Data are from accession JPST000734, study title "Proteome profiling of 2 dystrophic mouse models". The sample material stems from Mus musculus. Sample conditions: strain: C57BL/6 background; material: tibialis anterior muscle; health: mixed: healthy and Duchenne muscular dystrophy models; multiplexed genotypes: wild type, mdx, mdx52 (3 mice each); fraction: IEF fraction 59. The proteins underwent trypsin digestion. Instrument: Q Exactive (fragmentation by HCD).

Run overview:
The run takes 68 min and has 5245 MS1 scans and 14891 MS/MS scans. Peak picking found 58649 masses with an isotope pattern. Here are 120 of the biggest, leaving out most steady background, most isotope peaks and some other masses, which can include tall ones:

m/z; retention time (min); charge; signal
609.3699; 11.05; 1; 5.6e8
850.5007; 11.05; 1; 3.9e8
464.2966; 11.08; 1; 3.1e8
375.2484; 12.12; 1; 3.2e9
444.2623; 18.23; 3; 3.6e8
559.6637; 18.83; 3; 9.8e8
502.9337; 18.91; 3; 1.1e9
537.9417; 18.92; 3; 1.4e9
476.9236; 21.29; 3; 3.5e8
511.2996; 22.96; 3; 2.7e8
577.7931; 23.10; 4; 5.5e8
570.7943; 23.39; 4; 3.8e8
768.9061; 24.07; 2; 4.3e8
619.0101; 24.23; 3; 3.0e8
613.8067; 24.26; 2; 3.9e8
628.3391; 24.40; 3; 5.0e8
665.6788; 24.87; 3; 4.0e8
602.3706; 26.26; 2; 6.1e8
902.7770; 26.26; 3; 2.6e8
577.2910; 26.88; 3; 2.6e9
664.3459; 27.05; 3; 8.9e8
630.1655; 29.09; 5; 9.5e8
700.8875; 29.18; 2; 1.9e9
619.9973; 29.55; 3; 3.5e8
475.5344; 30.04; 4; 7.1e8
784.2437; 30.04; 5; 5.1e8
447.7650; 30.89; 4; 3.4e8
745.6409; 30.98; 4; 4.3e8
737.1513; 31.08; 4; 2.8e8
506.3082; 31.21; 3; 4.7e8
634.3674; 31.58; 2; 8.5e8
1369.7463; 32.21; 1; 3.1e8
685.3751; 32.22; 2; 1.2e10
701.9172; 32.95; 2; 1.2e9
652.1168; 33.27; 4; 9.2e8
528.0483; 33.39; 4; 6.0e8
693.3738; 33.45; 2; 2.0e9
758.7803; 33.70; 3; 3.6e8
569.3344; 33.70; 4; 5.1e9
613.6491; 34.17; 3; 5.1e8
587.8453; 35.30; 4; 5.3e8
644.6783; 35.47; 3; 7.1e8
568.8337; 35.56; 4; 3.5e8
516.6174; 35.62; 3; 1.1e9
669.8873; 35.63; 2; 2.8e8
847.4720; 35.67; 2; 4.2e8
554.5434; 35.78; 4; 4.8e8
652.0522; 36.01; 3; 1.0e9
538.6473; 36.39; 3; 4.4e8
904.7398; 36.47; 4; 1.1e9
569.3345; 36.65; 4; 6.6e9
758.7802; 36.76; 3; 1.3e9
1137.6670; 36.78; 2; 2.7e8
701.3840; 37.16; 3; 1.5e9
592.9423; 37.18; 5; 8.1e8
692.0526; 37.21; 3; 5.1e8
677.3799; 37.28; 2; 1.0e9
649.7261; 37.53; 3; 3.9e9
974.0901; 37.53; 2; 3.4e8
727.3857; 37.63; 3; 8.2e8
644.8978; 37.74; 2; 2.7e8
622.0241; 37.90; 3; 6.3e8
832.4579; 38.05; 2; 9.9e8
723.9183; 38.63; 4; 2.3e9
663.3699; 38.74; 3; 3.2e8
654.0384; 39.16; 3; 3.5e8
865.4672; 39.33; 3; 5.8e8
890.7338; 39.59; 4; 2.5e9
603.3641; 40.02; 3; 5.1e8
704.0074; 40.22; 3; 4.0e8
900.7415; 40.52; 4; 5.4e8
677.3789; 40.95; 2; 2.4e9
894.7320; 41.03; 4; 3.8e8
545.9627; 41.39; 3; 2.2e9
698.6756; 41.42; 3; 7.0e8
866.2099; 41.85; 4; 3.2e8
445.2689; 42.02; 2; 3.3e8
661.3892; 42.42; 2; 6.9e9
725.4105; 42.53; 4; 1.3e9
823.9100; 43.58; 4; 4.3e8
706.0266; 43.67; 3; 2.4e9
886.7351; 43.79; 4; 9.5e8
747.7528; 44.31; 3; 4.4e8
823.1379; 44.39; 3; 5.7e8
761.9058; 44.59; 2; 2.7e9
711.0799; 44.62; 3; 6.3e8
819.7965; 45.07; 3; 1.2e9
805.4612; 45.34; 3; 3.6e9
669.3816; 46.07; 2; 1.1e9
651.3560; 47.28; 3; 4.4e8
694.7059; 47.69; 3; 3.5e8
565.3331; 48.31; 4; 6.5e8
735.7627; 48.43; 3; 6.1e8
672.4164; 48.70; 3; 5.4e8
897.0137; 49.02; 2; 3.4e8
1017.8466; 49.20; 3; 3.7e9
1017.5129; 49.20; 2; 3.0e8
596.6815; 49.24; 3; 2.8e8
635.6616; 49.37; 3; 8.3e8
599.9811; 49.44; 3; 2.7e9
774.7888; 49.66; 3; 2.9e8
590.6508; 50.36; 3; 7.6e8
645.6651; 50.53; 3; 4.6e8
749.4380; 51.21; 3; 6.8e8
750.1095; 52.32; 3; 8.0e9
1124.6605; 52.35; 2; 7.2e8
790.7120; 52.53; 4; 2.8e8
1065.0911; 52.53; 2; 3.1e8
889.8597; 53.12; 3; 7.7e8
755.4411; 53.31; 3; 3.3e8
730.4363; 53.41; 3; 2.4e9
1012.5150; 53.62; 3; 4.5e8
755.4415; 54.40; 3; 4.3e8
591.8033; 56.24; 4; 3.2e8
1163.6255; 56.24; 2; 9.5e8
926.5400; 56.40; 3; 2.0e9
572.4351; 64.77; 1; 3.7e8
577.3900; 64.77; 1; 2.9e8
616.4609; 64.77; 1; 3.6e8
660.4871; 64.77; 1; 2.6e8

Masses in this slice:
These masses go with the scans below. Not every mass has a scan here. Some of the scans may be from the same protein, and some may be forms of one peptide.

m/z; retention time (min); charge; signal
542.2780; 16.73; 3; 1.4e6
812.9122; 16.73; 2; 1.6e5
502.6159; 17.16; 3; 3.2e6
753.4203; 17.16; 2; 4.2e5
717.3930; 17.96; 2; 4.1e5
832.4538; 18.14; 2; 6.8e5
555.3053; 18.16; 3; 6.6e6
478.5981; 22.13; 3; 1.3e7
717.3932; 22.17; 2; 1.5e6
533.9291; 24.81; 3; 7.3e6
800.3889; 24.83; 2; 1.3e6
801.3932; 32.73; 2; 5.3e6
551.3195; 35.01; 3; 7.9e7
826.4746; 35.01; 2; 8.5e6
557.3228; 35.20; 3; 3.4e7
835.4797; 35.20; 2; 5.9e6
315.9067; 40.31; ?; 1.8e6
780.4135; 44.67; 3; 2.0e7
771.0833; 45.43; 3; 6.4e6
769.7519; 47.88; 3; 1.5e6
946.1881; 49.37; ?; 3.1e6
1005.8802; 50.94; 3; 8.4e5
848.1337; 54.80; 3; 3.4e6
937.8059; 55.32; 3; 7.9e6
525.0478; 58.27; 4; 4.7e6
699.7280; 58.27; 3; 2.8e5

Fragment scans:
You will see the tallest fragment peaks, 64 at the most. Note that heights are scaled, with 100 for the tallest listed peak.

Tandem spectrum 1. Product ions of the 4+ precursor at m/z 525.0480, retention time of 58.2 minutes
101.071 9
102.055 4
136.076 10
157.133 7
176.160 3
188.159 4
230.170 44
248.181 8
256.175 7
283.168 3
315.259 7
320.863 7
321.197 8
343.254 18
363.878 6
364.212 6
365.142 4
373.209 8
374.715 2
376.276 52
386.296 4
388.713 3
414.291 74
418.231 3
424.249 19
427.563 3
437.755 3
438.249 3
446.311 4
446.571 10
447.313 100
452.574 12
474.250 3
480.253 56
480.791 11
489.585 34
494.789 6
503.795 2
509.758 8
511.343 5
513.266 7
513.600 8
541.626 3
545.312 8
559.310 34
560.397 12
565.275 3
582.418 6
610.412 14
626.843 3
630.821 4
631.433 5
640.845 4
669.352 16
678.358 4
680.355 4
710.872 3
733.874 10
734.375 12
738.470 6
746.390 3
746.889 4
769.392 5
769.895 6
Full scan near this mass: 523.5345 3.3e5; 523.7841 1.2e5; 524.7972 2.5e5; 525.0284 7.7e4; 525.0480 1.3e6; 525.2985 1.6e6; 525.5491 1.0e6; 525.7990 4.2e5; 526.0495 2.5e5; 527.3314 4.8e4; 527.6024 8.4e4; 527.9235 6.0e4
Possible peptides:
1. [+229.1629]-LAPVQVLEYGEAIAK[+229.1629] with a calcium ion in place of two protons (+37.947 Da) (unlocalised) - probable
Fragment assignments: Q immonium 101.071, E immonium 102.055, Y immonium 136.076, cleaved tag 230.170, a1 315.259, b1 343.254, y1 376.276, a2 386.296, b2 414.291, y2 447.313, b3 511.343, y3 560.397, y8-H2O++ 565.275, a4 582.418, b4 610.412, y9++ 630.821, y4 631.433, y10++ 680.355, b5 738.470

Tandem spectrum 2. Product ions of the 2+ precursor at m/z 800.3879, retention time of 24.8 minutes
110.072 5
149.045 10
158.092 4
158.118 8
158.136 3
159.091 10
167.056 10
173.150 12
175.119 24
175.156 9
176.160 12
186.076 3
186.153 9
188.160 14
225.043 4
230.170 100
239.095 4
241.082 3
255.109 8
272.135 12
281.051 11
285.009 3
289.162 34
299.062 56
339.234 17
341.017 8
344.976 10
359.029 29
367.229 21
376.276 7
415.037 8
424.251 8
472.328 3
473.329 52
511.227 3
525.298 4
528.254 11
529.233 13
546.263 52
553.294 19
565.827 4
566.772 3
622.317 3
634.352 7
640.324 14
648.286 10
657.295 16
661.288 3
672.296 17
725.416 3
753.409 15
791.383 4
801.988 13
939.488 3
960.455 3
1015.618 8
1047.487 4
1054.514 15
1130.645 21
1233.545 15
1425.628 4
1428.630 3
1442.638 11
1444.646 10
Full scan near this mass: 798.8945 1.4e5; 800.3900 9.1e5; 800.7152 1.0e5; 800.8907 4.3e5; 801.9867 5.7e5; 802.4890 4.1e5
Possible peptides:
1. [+229.1629]-HGESLWN[+0.9840]QENR - confident
Fragment assignments: H immonium 110.072, y1-NH3 158.092, W immonium 159.091, y1 175.119, cleaved tag 230.170, y2-NH3 272.135, y2 289.162, a1 339.234, b1 367.229, b2 424.251, a3 525.298, y4-H2O 528.254, y4-NH3 529.233, y4 546.263, b3 553.294, b4-H2O 622.317, b4 640.324, y5 661.288, a5 725.416, b5 753.409, p-H2O++ 791.383, b6 939.488, y7 960.455, y8 1047.487, b7 1054.514, y10 1233.545

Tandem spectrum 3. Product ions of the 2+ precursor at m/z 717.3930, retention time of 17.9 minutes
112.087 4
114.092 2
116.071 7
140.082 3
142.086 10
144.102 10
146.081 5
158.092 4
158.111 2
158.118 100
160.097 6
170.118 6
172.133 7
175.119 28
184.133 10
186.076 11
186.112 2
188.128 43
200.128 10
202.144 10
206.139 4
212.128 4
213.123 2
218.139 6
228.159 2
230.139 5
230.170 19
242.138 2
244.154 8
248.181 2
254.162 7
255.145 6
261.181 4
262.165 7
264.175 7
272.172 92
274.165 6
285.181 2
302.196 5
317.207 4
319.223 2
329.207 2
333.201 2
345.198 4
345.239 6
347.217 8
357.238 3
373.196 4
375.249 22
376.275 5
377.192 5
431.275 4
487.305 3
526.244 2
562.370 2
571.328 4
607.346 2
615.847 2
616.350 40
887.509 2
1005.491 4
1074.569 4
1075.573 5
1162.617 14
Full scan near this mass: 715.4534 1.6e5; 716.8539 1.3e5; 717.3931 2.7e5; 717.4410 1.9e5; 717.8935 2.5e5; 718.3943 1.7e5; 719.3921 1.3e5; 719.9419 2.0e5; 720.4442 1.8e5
Possible peptides: none found

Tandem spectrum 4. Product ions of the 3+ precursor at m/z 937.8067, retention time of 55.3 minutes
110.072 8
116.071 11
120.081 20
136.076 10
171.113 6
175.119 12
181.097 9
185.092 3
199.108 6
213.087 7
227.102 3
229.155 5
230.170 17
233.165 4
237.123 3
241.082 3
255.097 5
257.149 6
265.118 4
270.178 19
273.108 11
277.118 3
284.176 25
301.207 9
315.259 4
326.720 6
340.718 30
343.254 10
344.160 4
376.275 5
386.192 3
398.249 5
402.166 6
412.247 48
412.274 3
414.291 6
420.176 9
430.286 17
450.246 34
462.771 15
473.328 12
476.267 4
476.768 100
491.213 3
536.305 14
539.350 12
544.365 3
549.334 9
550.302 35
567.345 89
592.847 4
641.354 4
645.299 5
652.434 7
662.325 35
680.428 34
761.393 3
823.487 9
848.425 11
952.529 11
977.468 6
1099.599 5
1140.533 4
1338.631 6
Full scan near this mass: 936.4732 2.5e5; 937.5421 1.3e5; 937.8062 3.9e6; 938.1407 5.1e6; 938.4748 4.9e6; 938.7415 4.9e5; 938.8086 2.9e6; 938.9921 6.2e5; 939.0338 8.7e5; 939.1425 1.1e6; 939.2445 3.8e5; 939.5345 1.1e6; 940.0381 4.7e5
Possible peptides:
1. [+229.1629]-LSHIE[+14.0157]EFISSSPTYESVPDFQR - probable
Fragment assignments: H immonium 110.072, F immonium 120.081, Y immonium 136.076, internal-PT-CO 171.113, y1 175.119, internal-PT-H2O 181.097, internal-SP 185.092, internal-PT 199.108, internal-PD 213.087, internal-IE[+14.0157]-CO 229.155, cleaved tag 230.170, internal-TY-CO 237.123, internal-E[+14.0157]E-H2O 255.097, internal-IE[+14.0157] 257.149, internal-TY 265.118, internal-E[+14.0157]E 273.108, internal-EF 277.118, b3++ 284.176, a1 315.259, b4++ 340.718, b1 343.254, internal-IE[+14.0157]E 386.192, internal-E[+14.0157]EF-H2O 402.166, b5++ 412.247, b2-H2O 412.274, internal-E[+14.0157]EF 420.176, b2 430.286, y3 450.246, b6++ 476.768, internal-PTYE 491.213, a3 539.350, b3-H2O 549.334, b7++ 550.302, b3 567.345, b9-H2O++ 641.354, y5-NH3 645.299, a4 652.434, y5 662.325, b4 680.428, y6 761.393, b5 823.487, y7 848.425, b6 952.529, y8 977.468, b7 1099.599, y9 1140.533, y11 1338.631

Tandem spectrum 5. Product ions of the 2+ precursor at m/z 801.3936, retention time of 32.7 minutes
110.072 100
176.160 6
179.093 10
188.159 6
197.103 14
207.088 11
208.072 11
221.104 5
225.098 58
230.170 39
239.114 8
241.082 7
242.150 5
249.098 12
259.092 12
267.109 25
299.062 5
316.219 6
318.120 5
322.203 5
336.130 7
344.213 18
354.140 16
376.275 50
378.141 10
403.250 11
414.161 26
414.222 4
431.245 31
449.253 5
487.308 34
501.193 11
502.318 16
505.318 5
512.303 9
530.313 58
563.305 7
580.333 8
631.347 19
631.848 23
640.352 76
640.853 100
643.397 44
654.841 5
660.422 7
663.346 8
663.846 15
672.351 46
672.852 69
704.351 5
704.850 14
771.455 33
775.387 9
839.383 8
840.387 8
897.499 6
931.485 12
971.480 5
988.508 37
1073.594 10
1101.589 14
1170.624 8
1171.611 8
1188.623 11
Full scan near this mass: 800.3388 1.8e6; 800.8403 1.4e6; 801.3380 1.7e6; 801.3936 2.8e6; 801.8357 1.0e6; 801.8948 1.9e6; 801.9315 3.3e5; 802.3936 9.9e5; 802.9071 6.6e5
Possible peptides:
1. [+229.1629]-NSVLQC[+57.0215]GISHEE - confident
Fragment assignments: H immonium 110.072, cleaved tag 230.170, y2-H2O 259.092, a1 316.219, internal-SHE-H2O 336.130, b1 344.213, internal-SHE 354.140, a2 403.250, y3 414.161, b2-NH3 414.222, b2 431.245, y4 501.193, a3 502.318, b3-H2O 512.303, b3 530.313, b4 643.397, b10++ 663.346, b5 771.455, b6 931.485, b7-NH3 971.480, b7 988.508, a8 1073.594, b8 1101.589, b9 1188.623

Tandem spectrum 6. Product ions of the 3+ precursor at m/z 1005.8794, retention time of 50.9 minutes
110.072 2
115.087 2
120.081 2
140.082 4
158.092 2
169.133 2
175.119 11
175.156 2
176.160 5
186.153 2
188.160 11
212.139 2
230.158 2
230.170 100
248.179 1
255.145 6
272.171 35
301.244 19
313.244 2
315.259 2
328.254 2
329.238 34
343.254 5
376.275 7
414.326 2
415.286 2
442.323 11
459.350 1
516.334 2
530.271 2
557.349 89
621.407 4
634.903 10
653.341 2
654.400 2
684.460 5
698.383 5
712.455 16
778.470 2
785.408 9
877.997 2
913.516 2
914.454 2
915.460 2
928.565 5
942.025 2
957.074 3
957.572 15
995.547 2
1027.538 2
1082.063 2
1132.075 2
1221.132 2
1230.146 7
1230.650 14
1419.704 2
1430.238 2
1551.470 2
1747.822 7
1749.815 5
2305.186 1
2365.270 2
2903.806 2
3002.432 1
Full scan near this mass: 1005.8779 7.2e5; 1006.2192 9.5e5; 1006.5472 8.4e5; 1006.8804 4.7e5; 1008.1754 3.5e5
Possible peptides:
1. [+229.1629]-VIDPVTGK[+229.1629]PC[+57.0215]AGTAYLESPLSEPR - confident
Fragment assignments: y1-NH3 158.092, y1 175.119, cleaved tag 230.170, y2-NH3 255.145, y2 272.171, a1 301.244, b1 329.238, a2 414.326, internal-GK[+229.1629] 415.286, b2 442.323, internal-TGK[+229.1629] 516.334, b3 557.349, b8++ 634.903, b4 654.400, y6 698.383, internal-PVTGK[+229.1629] 712.455, y7 785.408, b13++ 877.997, b14++ 913.516, y8 914.454, y8 13C 915.460, y9 1027.538, y19++ 1132.075, y21-H2O++ 1221.132, y21++ 1230.146, y21++ 13C 1230.650, y13 1419.704, y16 1747.822

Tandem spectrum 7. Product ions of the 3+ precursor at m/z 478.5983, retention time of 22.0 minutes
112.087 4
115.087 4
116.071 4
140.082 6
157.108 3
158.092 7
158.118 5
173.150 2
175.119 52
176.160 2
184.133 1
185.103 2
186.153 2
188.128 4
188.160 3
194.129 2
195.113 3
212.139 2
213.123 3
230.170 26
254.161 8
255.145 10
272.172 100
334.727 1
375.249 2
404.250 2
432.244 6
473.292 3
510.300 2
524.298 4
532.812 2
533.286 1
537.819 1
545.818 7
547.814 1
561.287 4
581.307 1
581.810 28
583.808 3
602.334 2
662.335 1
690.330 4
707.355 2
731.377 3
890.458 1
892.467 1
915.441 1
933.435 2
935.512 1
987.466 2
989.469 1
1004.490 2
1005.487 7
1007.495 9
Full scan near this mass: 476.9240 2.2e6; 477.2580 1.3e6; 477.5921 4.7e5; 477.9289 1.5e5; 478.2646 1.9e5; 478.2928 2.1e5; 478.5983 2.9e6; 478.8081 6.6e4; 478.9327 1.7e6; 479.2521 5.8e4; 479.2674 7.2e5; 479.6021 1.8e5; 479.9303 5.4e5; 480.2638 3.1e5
Possible peptides:
1. [+229.1629]-W[+15.9949]EEK[+229.1629]DPR - probable
Fragment assignments: R-NH3 immonium 112.087, y1-H2O 157.108, y1-NH3 158.092, y1 175.119, cleaved tag 230.170, y2-H2O 254.161, y2-NH3 255.145, y2 272.172, a1 404.250, b1 432.244, internal-K[+229.1629]D 473.292, b4++ 524.298, a2 533.286, b2 561.287, b5++ 581.810, internal-EK[+229.1629]D 602.334, a3 662.335, b3 690.330, internal-EEK[+229.1629]D 731.377

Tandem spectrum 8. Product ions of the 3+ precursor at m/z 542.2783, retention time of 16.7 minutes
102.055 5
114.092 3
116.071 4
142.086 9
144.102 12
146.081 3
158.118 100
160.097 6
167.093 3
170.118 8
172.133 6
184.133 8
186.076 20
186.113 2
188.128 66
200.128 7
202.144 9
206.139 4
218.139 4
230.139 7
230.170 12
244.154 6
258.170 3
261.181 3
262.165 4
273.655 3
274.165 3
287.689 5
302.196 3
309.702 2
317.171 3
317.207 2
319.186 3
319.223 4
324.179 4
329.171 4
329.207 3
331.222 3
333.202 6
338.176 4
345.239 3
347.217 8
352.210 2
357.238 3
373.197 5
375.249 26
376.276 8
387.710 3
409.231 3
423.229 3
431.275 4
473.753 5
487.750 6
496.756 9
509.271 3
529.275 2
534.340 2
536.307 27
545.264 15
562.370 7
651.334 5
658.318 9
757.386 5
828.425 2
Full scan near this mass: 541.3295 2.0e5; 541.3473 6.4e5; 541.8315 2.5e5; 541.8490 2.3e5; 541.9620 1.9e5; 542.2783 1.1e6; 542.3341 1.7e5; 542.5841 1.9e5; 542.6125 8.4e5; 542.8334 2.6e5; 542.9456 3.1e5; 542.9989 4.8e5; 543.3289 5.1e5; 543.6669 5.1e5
Possible peptides:
1. [+229.1629]-C[+57.0215]REVAEN[+0.9840]C[+57.0215]K[+229.1629] - confident
Fragment assignments: E immonium 102.055, cleaved tag 230.170, b2++ 273.655, b3-H2O++ 329.171, b3++ 338.176, y1 376.276, b4++ 387.710, b5++ 423.229, b6++ 487.750, b2-NH3 529.275, y2 536.307, b7++ 545.264, y3 651.334, b3-NH3 658.318, b4-NH3 757.386, b5-NH3 828.425

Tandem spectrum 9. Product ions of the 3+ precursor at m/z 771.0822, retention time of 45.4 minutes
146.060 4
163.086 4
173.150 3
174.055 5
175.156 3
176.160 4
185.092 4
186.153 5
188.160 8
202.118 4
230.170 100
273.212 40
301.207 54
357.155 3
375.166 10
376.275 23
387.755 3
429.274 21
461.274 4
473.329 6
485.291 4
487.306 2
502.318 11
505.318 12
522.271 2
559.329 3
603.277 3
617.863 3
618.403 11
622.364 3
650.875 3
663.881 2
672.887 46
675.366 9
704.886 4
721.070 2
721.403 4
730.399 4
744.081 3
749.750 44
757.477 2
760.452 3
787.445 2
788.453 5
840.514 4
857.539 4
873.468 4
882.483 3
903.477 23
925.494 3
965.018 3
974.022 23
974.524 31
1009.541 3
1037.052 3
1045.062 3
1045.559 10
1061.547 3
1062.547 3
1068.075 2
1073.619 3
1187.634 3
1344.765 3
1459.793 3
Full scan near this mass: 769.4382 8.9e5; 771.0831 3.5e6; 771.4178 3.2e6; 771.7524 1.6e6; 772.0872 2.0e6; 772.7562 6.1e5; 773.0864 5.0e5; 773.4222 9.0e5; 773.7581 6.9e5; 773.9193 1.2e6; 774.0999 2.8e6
Possible peptides:
1. [+229.1629]-APSW[+3.9949]IDTGLSEM[+15.9949]RLEK[+229.1629] - probable
Fragment assignments: cleaved tag 230.170, a1 273.212, b1 301.207, internal-PSW[+3.9949]-H2O 357.155, internal-PSW[+3.9949] 375.166, y1 376.275, y4++ 387.755, y5-CH4SO++ 429.274, y5++ 461.274, b3 485.291, y2-H2O 487.306, y2 505.318, internal-PSW[+3.9949]ID 603.277, y3 618.403, y10-CH4SO++ 672.887, b4 675.366, y10++ 704.886, p-CH4SO+++ 749.750, y4-NH3 757.477, a5 760.452, b5 788.453, y5-CH4SO 857.539, b6 903.477, b8 1061.547, b8 13C 1062.547, y7-CH4SO 1073.619, y10-CH4SO 1344.765, y11-CH4SO 1459.793

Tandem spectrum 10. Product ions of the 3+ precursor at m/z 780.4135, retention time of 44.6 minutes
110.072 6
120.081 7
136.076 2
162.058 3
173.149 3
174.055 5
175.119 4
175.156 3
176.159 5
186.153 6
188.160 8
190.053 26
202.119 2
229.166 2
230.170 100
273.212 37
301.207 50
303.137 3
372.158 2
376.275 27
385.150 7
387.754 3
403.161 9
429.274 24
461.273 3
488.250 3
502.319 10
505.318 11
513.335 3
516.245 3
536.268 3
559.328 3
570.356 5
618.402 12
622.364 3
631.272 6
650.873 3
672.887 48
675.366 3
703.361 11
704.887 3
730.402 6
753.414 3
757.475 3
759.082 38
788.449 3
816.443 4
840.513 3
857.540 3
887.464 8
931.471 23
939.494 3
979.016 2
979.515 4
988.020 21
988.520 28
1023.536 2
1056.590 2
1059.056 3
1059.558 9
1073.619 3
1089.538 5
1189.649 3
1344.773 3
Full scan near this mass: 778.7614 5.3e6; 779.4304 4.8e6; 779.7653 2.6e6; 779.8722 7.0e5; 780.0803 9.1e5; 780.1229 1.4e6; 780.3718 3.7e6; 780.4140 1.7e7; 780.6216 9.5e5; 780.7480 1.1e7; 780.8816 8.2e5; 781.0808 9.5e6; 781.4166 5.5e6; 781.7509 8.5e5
Compared with scan 9, the neutral mass is about 27.99 Da heavier. Shared peaks include scan 9's b1, y1, y2, y3, y4++, y5++ and y10++. Shifted by that mass: scan 9's b4 to 703.361, b5 to 816.443, b6 to 931.471, b8 to 1089.538.
Possible peptides:
1. [+229.1629]-APSW[+31.9898]IDTGLSEM[+15.9949]RLEK[+229.1629] - probable
Fragment assignments: cleaved tag 230.170, a1 273.212, b1 301.207, y1 376.275, internal-PSW[+31.9898]-H2O 385.150, y4++ 387.754, internal-PSW[+31.9898] 403.161, y5-CH4SO++ 429.274, y5++ 461.273, y2 505.318, internal-PSW[+31.9898]I 516.245, y3 618.402, internal-PSW[+31.9898]ID 631.272, y10-CH4SO++ 672.887, a4 675.366, b4 703.361, y10++ 704.887, y4-NH3 757.475, p-CH4SO+++ 759.082, a5 788.449, b5 816.443, y5-CH4SO 857.540, b6 931.471, y7-CH4SO 1073.619, b8 1089.538, y10-CH4SO 1344.773

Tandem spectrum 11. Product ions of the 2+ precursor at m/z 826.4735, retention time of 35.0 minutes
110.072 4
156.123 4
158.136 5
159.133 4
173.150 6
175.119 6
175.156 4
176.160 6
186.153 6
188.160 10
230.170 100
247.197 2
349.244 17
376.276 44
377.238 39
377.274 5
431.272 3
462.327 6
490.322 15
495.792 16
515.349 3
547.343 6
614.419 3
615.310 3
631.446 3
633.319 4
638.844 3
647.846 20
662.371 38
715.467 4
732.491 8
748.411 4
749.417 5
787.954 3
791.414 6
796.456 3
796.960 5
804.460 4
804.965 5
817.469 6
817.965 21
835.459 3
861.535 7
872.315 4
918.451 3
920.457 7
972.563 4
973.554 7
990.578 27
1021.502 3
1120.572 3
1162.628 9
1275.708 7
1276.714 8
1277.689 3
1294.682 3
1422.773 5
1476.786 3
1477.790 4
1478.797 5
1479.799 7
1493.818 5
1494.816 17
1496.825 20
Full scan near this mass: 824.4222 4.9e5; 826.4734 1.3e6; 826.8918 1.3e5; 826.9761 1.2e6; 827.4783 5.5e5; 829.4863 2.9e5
Possible peptides:
1. [+229.1629]-FLGDEETVRK[+229.1629] - confident
Fragment assignments: cleaved tag 230.170, a1 349.244, y1 376.276, b1 377.238, y5++ 431.272, a2 462.327, b2 490.322, y6++ 495.792, y2-NH3 515.349, b3 547.343, y3-NH3 614.419, y3 631.446, b9++ 638.844, b4 662.371, y4-NH3 715.467, y4 732.491, b5 791.414, p-H2O++ 817.469, p-NH3++ 817.965, y5 861.535, b6 920.457, y6-H2O 972.563, y6-NH3 973.554, y6 990.578, b7 1021.502, b8 1120.572, y8 1162.628, y9 1275.708, y9 13C 1276.714

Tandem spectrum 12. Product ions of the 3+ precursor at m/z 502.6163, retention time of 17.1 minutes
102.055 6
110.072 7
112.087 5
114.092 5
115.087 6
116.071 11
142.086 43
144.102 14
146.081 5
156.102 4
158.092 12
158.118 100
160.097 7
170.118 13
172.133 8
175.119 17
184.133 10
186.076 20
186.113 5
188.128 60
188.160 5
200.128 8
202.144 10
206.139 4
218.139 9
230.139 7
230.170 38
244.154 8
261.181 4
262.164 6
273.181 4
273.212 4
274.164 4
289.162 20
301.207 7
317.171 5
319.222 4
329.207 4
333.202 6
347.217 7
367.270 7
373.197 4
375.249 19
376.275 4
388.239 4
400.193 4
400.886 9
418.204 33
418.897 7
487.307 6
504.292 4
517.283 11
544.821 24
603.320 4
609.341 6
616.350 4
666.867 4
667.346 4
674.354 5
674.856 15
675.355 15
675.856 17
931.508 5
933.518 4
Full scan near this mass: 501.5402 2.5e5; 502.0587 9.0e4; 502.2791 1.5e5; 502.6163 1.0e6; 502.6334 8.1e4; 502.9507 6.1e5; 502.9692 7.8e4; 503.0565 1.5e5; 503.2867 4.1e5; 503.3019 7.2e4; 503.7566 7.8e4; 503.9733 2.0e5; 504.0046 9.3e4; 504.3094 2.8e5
Possible peptides:
1. [+229.1629]-ASEVK[+229.1629]DEGGR - confident
Fragment assignments: E immonium 102.055, R-NH3 immonium 112.087, y1-NH3 158.092, y1 175.119, cleaved tag 230.170, a1 273.212, y3 289.162, b1 301.207, b2 388.239, y4-H2O 400.193, y4 418.204, b5++ 487.307, b3 517.283, b6++ 544.821, y9++ 603.320, b7++ 609.341, b4 616.350

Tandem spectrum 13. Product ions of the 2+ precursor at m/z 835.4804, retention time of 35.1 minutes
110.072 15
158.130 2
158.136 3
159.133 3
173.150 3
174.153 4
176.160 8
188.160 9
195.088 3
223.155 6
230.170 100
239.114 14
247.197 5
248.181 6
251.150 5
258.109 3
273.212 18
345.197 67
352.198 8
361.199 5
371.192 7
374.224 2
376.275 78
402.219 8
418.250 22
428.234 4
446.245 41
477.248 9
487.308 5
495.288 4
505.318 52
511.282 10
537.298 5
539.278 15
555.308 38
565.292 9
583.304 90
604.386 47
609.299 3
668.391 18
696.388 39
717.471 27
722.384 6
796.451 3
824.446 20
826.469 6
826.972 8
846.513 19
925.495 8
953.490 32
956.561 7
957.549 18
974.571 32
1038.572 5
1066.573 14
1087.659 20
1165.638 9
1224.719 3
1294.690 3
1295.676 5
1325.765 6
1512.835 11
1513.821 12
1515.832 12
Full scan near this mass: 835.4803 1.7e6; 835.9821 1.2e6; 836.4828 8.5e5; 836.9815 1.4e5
Possible peptides:
1. [+229.1629]-DTHIQEIVEK[+229.1629] - confident
Fragment assignments: H immonium 110.072, internal-HI-CO 223.155, cleaved tag 230.170, internal-TH 239.114, internal-HI 251.150, internal-QE 258.109, b1 345.197, internal-THI 352.198, internal-IQE 371.192, y1 376.275, a2 418.250, b2-H2O 428.234, b2 446.245, b6++ 477.248, y2-H2O 487.308, y2 505.318, a3 555.308, b3-H2O 565.292, b3 583.304, y3 604.386, a4 668.391, b4 696.388, y4 717.471, a5 796.451, b5 824.446, p-H2O++ 826.469, p-NH3++ 826.972, y5 846.513, a6 925.495, b6 953.490, y6-H2O 956.561, y6-NH3 957.549, y6 974.571, a7 1038.572, b7 1066.573, y7 1087.659, b8 1165.638, y8 1224.719, b9 1294.690, y9 1325.765

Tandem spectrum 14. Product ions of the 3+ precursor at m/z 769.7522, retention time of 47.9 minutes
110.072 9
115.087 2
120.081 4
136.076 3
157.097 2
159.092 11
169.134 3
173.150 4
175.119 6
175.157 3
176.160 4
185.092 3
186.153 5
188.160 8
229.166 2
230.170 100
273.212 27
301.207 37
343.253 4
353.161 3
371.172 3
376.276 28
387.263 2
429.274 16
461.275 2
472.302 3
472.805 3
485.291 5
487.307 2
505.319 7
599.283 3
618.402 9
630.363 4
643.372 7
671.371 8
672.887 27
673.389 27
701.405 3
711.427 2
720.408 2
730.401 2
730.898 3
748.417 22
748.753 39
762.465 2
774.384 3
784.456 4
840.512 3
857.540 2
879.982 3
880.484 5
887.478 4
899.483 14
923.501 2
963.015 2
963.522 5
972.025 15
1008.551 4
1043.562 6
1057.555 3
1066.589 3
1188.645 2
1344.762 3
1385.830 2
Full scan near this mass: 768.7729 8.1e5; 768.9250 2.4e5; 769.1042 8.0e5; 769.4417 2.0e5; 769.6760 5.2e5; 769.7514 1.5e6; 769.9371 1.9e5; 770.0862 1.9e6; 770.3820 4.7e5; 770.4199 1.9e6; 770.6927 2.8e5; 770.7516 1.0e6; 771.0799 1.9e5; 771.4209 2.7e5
Compared with scan 9, the neutral mass is about 3.99 Da lighter. Shared peaks include scan 9's b1, b3, y1, y2, y3 and y5++. Shifted by that mass: scan 9's b4 to 671.371, b5 to 784.456, b6 to 899.483, b8 to 1057.555.
Possible peptides:
1. [+229.1629]-APSWIDTGLSEM[+15.9949]RLEK[+229.1629] - confident
Fragment assignments: W immonium 159.092, cleaved tag 230.170, a1 273.212, b1 301.207, internal-PSW-H2O 353.161, internal-PSW 371.172, y1 376.276, y5-CH4SO++ 429.274, y5++ 461.275, b3 485.291, y2-H2O 487.307, y2 505.319, internal-PSWID 599.283, y3 618.402, a4 643.372, b4 671.371, p-CH4SO+++ 748.417, p-CH4SO+++ 13C 748.753, b5 784.456, y5-CH4SO 857.540, b6 899.483, b8 1057.555, y10-CH4SO 1344.762

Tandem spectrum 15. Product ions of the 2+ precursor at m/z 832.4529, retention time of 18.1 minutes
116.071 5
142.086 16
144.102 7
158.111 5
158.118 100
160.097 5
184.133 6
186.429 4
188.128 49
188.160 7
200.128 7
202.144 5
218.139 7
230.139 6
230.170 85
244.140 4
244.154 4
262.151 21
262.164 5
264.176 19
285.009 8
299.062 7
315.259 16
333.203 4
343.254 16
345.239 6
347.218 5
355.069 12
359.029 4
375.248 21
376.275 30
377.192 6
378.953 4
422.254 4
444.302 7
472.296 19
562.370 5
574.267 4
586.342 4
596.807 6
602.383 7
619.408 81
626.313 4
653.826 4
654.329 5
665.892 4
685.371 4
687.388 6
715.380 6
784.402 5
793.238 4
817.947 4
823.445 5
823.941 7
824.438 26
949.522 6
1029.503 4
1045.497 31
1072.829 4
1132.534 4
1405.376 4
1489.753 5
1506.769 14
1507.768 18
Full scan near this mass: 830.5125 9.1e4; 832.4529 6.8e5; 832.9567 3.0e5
Possible peptides:
1. [+229.1629]-LENESQDSRK[+229.1629] - confident
Fragment assignments: cleaved tag 230.170, a1 315.259, b1 343.254, y1 376.275, a2 444.302, b2 472.296, b3 586.342, y8++ 596.807, y3-NH3 602.383, y3 619.408, a4 687.388, b4 715.380, b5-H2O 784.402, p-H2O++ 823.445, p-NH3++ 823.941, y6 949.522, b7 1045.497, b8 1132.534

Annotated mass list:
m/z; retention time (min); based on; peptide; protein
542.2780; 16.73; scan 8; [+229.1629]-C[+57.0215]REVAEN[+0.9840]C[+57.0215]K[+229.1629]; Idh3a
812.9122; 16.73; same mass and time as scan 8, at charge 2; [+229.1629]-C[+57.0215]REVAEN[+0.9840]C[+57.0215]K[+229.1629]; Idh3a
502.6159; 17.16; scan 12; [+229.1629]-ASEVK[+229.1629]DEGGR; Ampd1
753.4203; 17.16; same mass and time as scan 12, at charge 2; [+229.1629]-ASEVK[+229.1629]DEGGR; Ampd1
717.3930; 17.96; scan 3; no label; -
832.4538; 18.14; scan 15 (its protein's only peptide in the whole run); [+229.1629]-LENESQDSRK[+229.1629]; Nes (rests on one peptide)
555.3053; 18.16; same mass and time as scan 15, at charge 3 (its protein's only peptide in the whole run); [+229.1629]-LENESQDSRK[+229.1629]; Nes (rests on one peptide)
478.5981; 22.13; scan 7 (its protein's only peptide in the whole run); [+229.1629]-W[+15.9949]EEK[+229.1629]DPR; Ndufa8 (rests on one peptide)
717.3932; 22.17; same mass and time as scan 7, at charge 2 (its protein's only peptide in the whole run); [+229.1629]-W[+15.9949]EEK[+229.1629]DPR; Ndufa8 (rests on one peptide)
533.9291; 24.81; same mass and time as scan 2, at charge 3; [+229.1629]-HGESLWN[+0.9840]QENR; Pgam2
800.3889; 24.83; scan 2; [+229.1629]-HGESLWN[+0.9840]QENR; Pgam2
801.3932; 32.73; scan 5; [+229.1629]-NSVLQC[+57.0215]GISHEE; Ampd1
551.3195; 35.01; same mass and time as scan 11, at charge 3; [+229.1629]-FLGDEETVRK[+229.1629]; Pgam2 (or a close relative)
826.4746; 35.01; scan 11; [+229.1629]-FLGDEETVRK[+229.1629]; Pgam2 (or a close relative)
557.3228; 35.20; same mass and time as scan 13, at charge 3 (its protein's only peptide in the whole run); [+229.1629]-DTHIQEIVEK[+229.1629]; Nmnat3 (rests on one peptide)
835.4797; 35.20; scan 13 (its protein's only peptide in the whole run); [+229.1629]-DTHIQEIVEK[+229.1629]; Nmnat3 (rests on one peptide)
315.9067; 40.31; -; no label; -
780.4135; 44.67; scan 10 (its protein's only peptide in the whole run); [+229.1629]-APSW[+31.9898]IDTGLSEM[+15.9949]RLEK[+229.1629]; Cryab (rests on one peptide)
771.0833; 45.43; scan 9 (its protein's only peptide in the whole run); [+229.1629]-APSW[+3.9949]IDTGLSEM[+15.9949]RLEK[+229.1629]; Cryab (rests on one peptide)
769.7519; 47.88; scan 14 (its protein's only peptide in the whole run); [+229.1629]-APSWIDTGLSEM[+15.9949]RLEK[+229.1629]; Cryab (rests on one peptide)
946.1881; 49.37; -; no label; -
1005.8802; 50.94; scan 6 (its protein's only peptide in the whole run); [+229.1629]-VIDPVTGK[+229.1629]PC[+57.0215]AGTAYLESPLSEPR; Mrps17 (rests on one peptide)
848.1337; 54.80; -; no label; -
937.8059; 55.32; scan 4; [+229.1629]-LSHIE[+14.0157]EFISSSPTYESVPDFQR; Ampd1
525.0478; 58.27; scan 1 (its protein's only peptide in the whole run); [+229.1629]-LAPVQVLEYGEAIAK[+229.1629] with a calcium ion in place of two protons (+37.947 Da) (unlocalised); Sorbs1 (rests on one peptide)
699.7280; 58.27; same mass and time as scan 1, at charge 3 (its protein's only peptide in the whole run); [+229.1629]-LAPVQVLEYGEAIAK[+229.1629] plus a calcium ion in place of two protons (+37.947 Da), site not determined; Sorbs1 (rests on one peptide)

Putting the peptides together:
- Scans 2 and 11: 2 peptides of Phosphoglycerate mutase 2 (Pgam2, O70250). These scans cover residues 11-21 and 232-241 of its 253 residues. 1 of the peptides could also come from a close relative.
- Scans 4, 5 and 12: 3 peptides of AMP deaminase 1 (Ampd1, Q3V1D3). These scans cover residues 26-35, 94-115 and 683-694 of its 745 residues.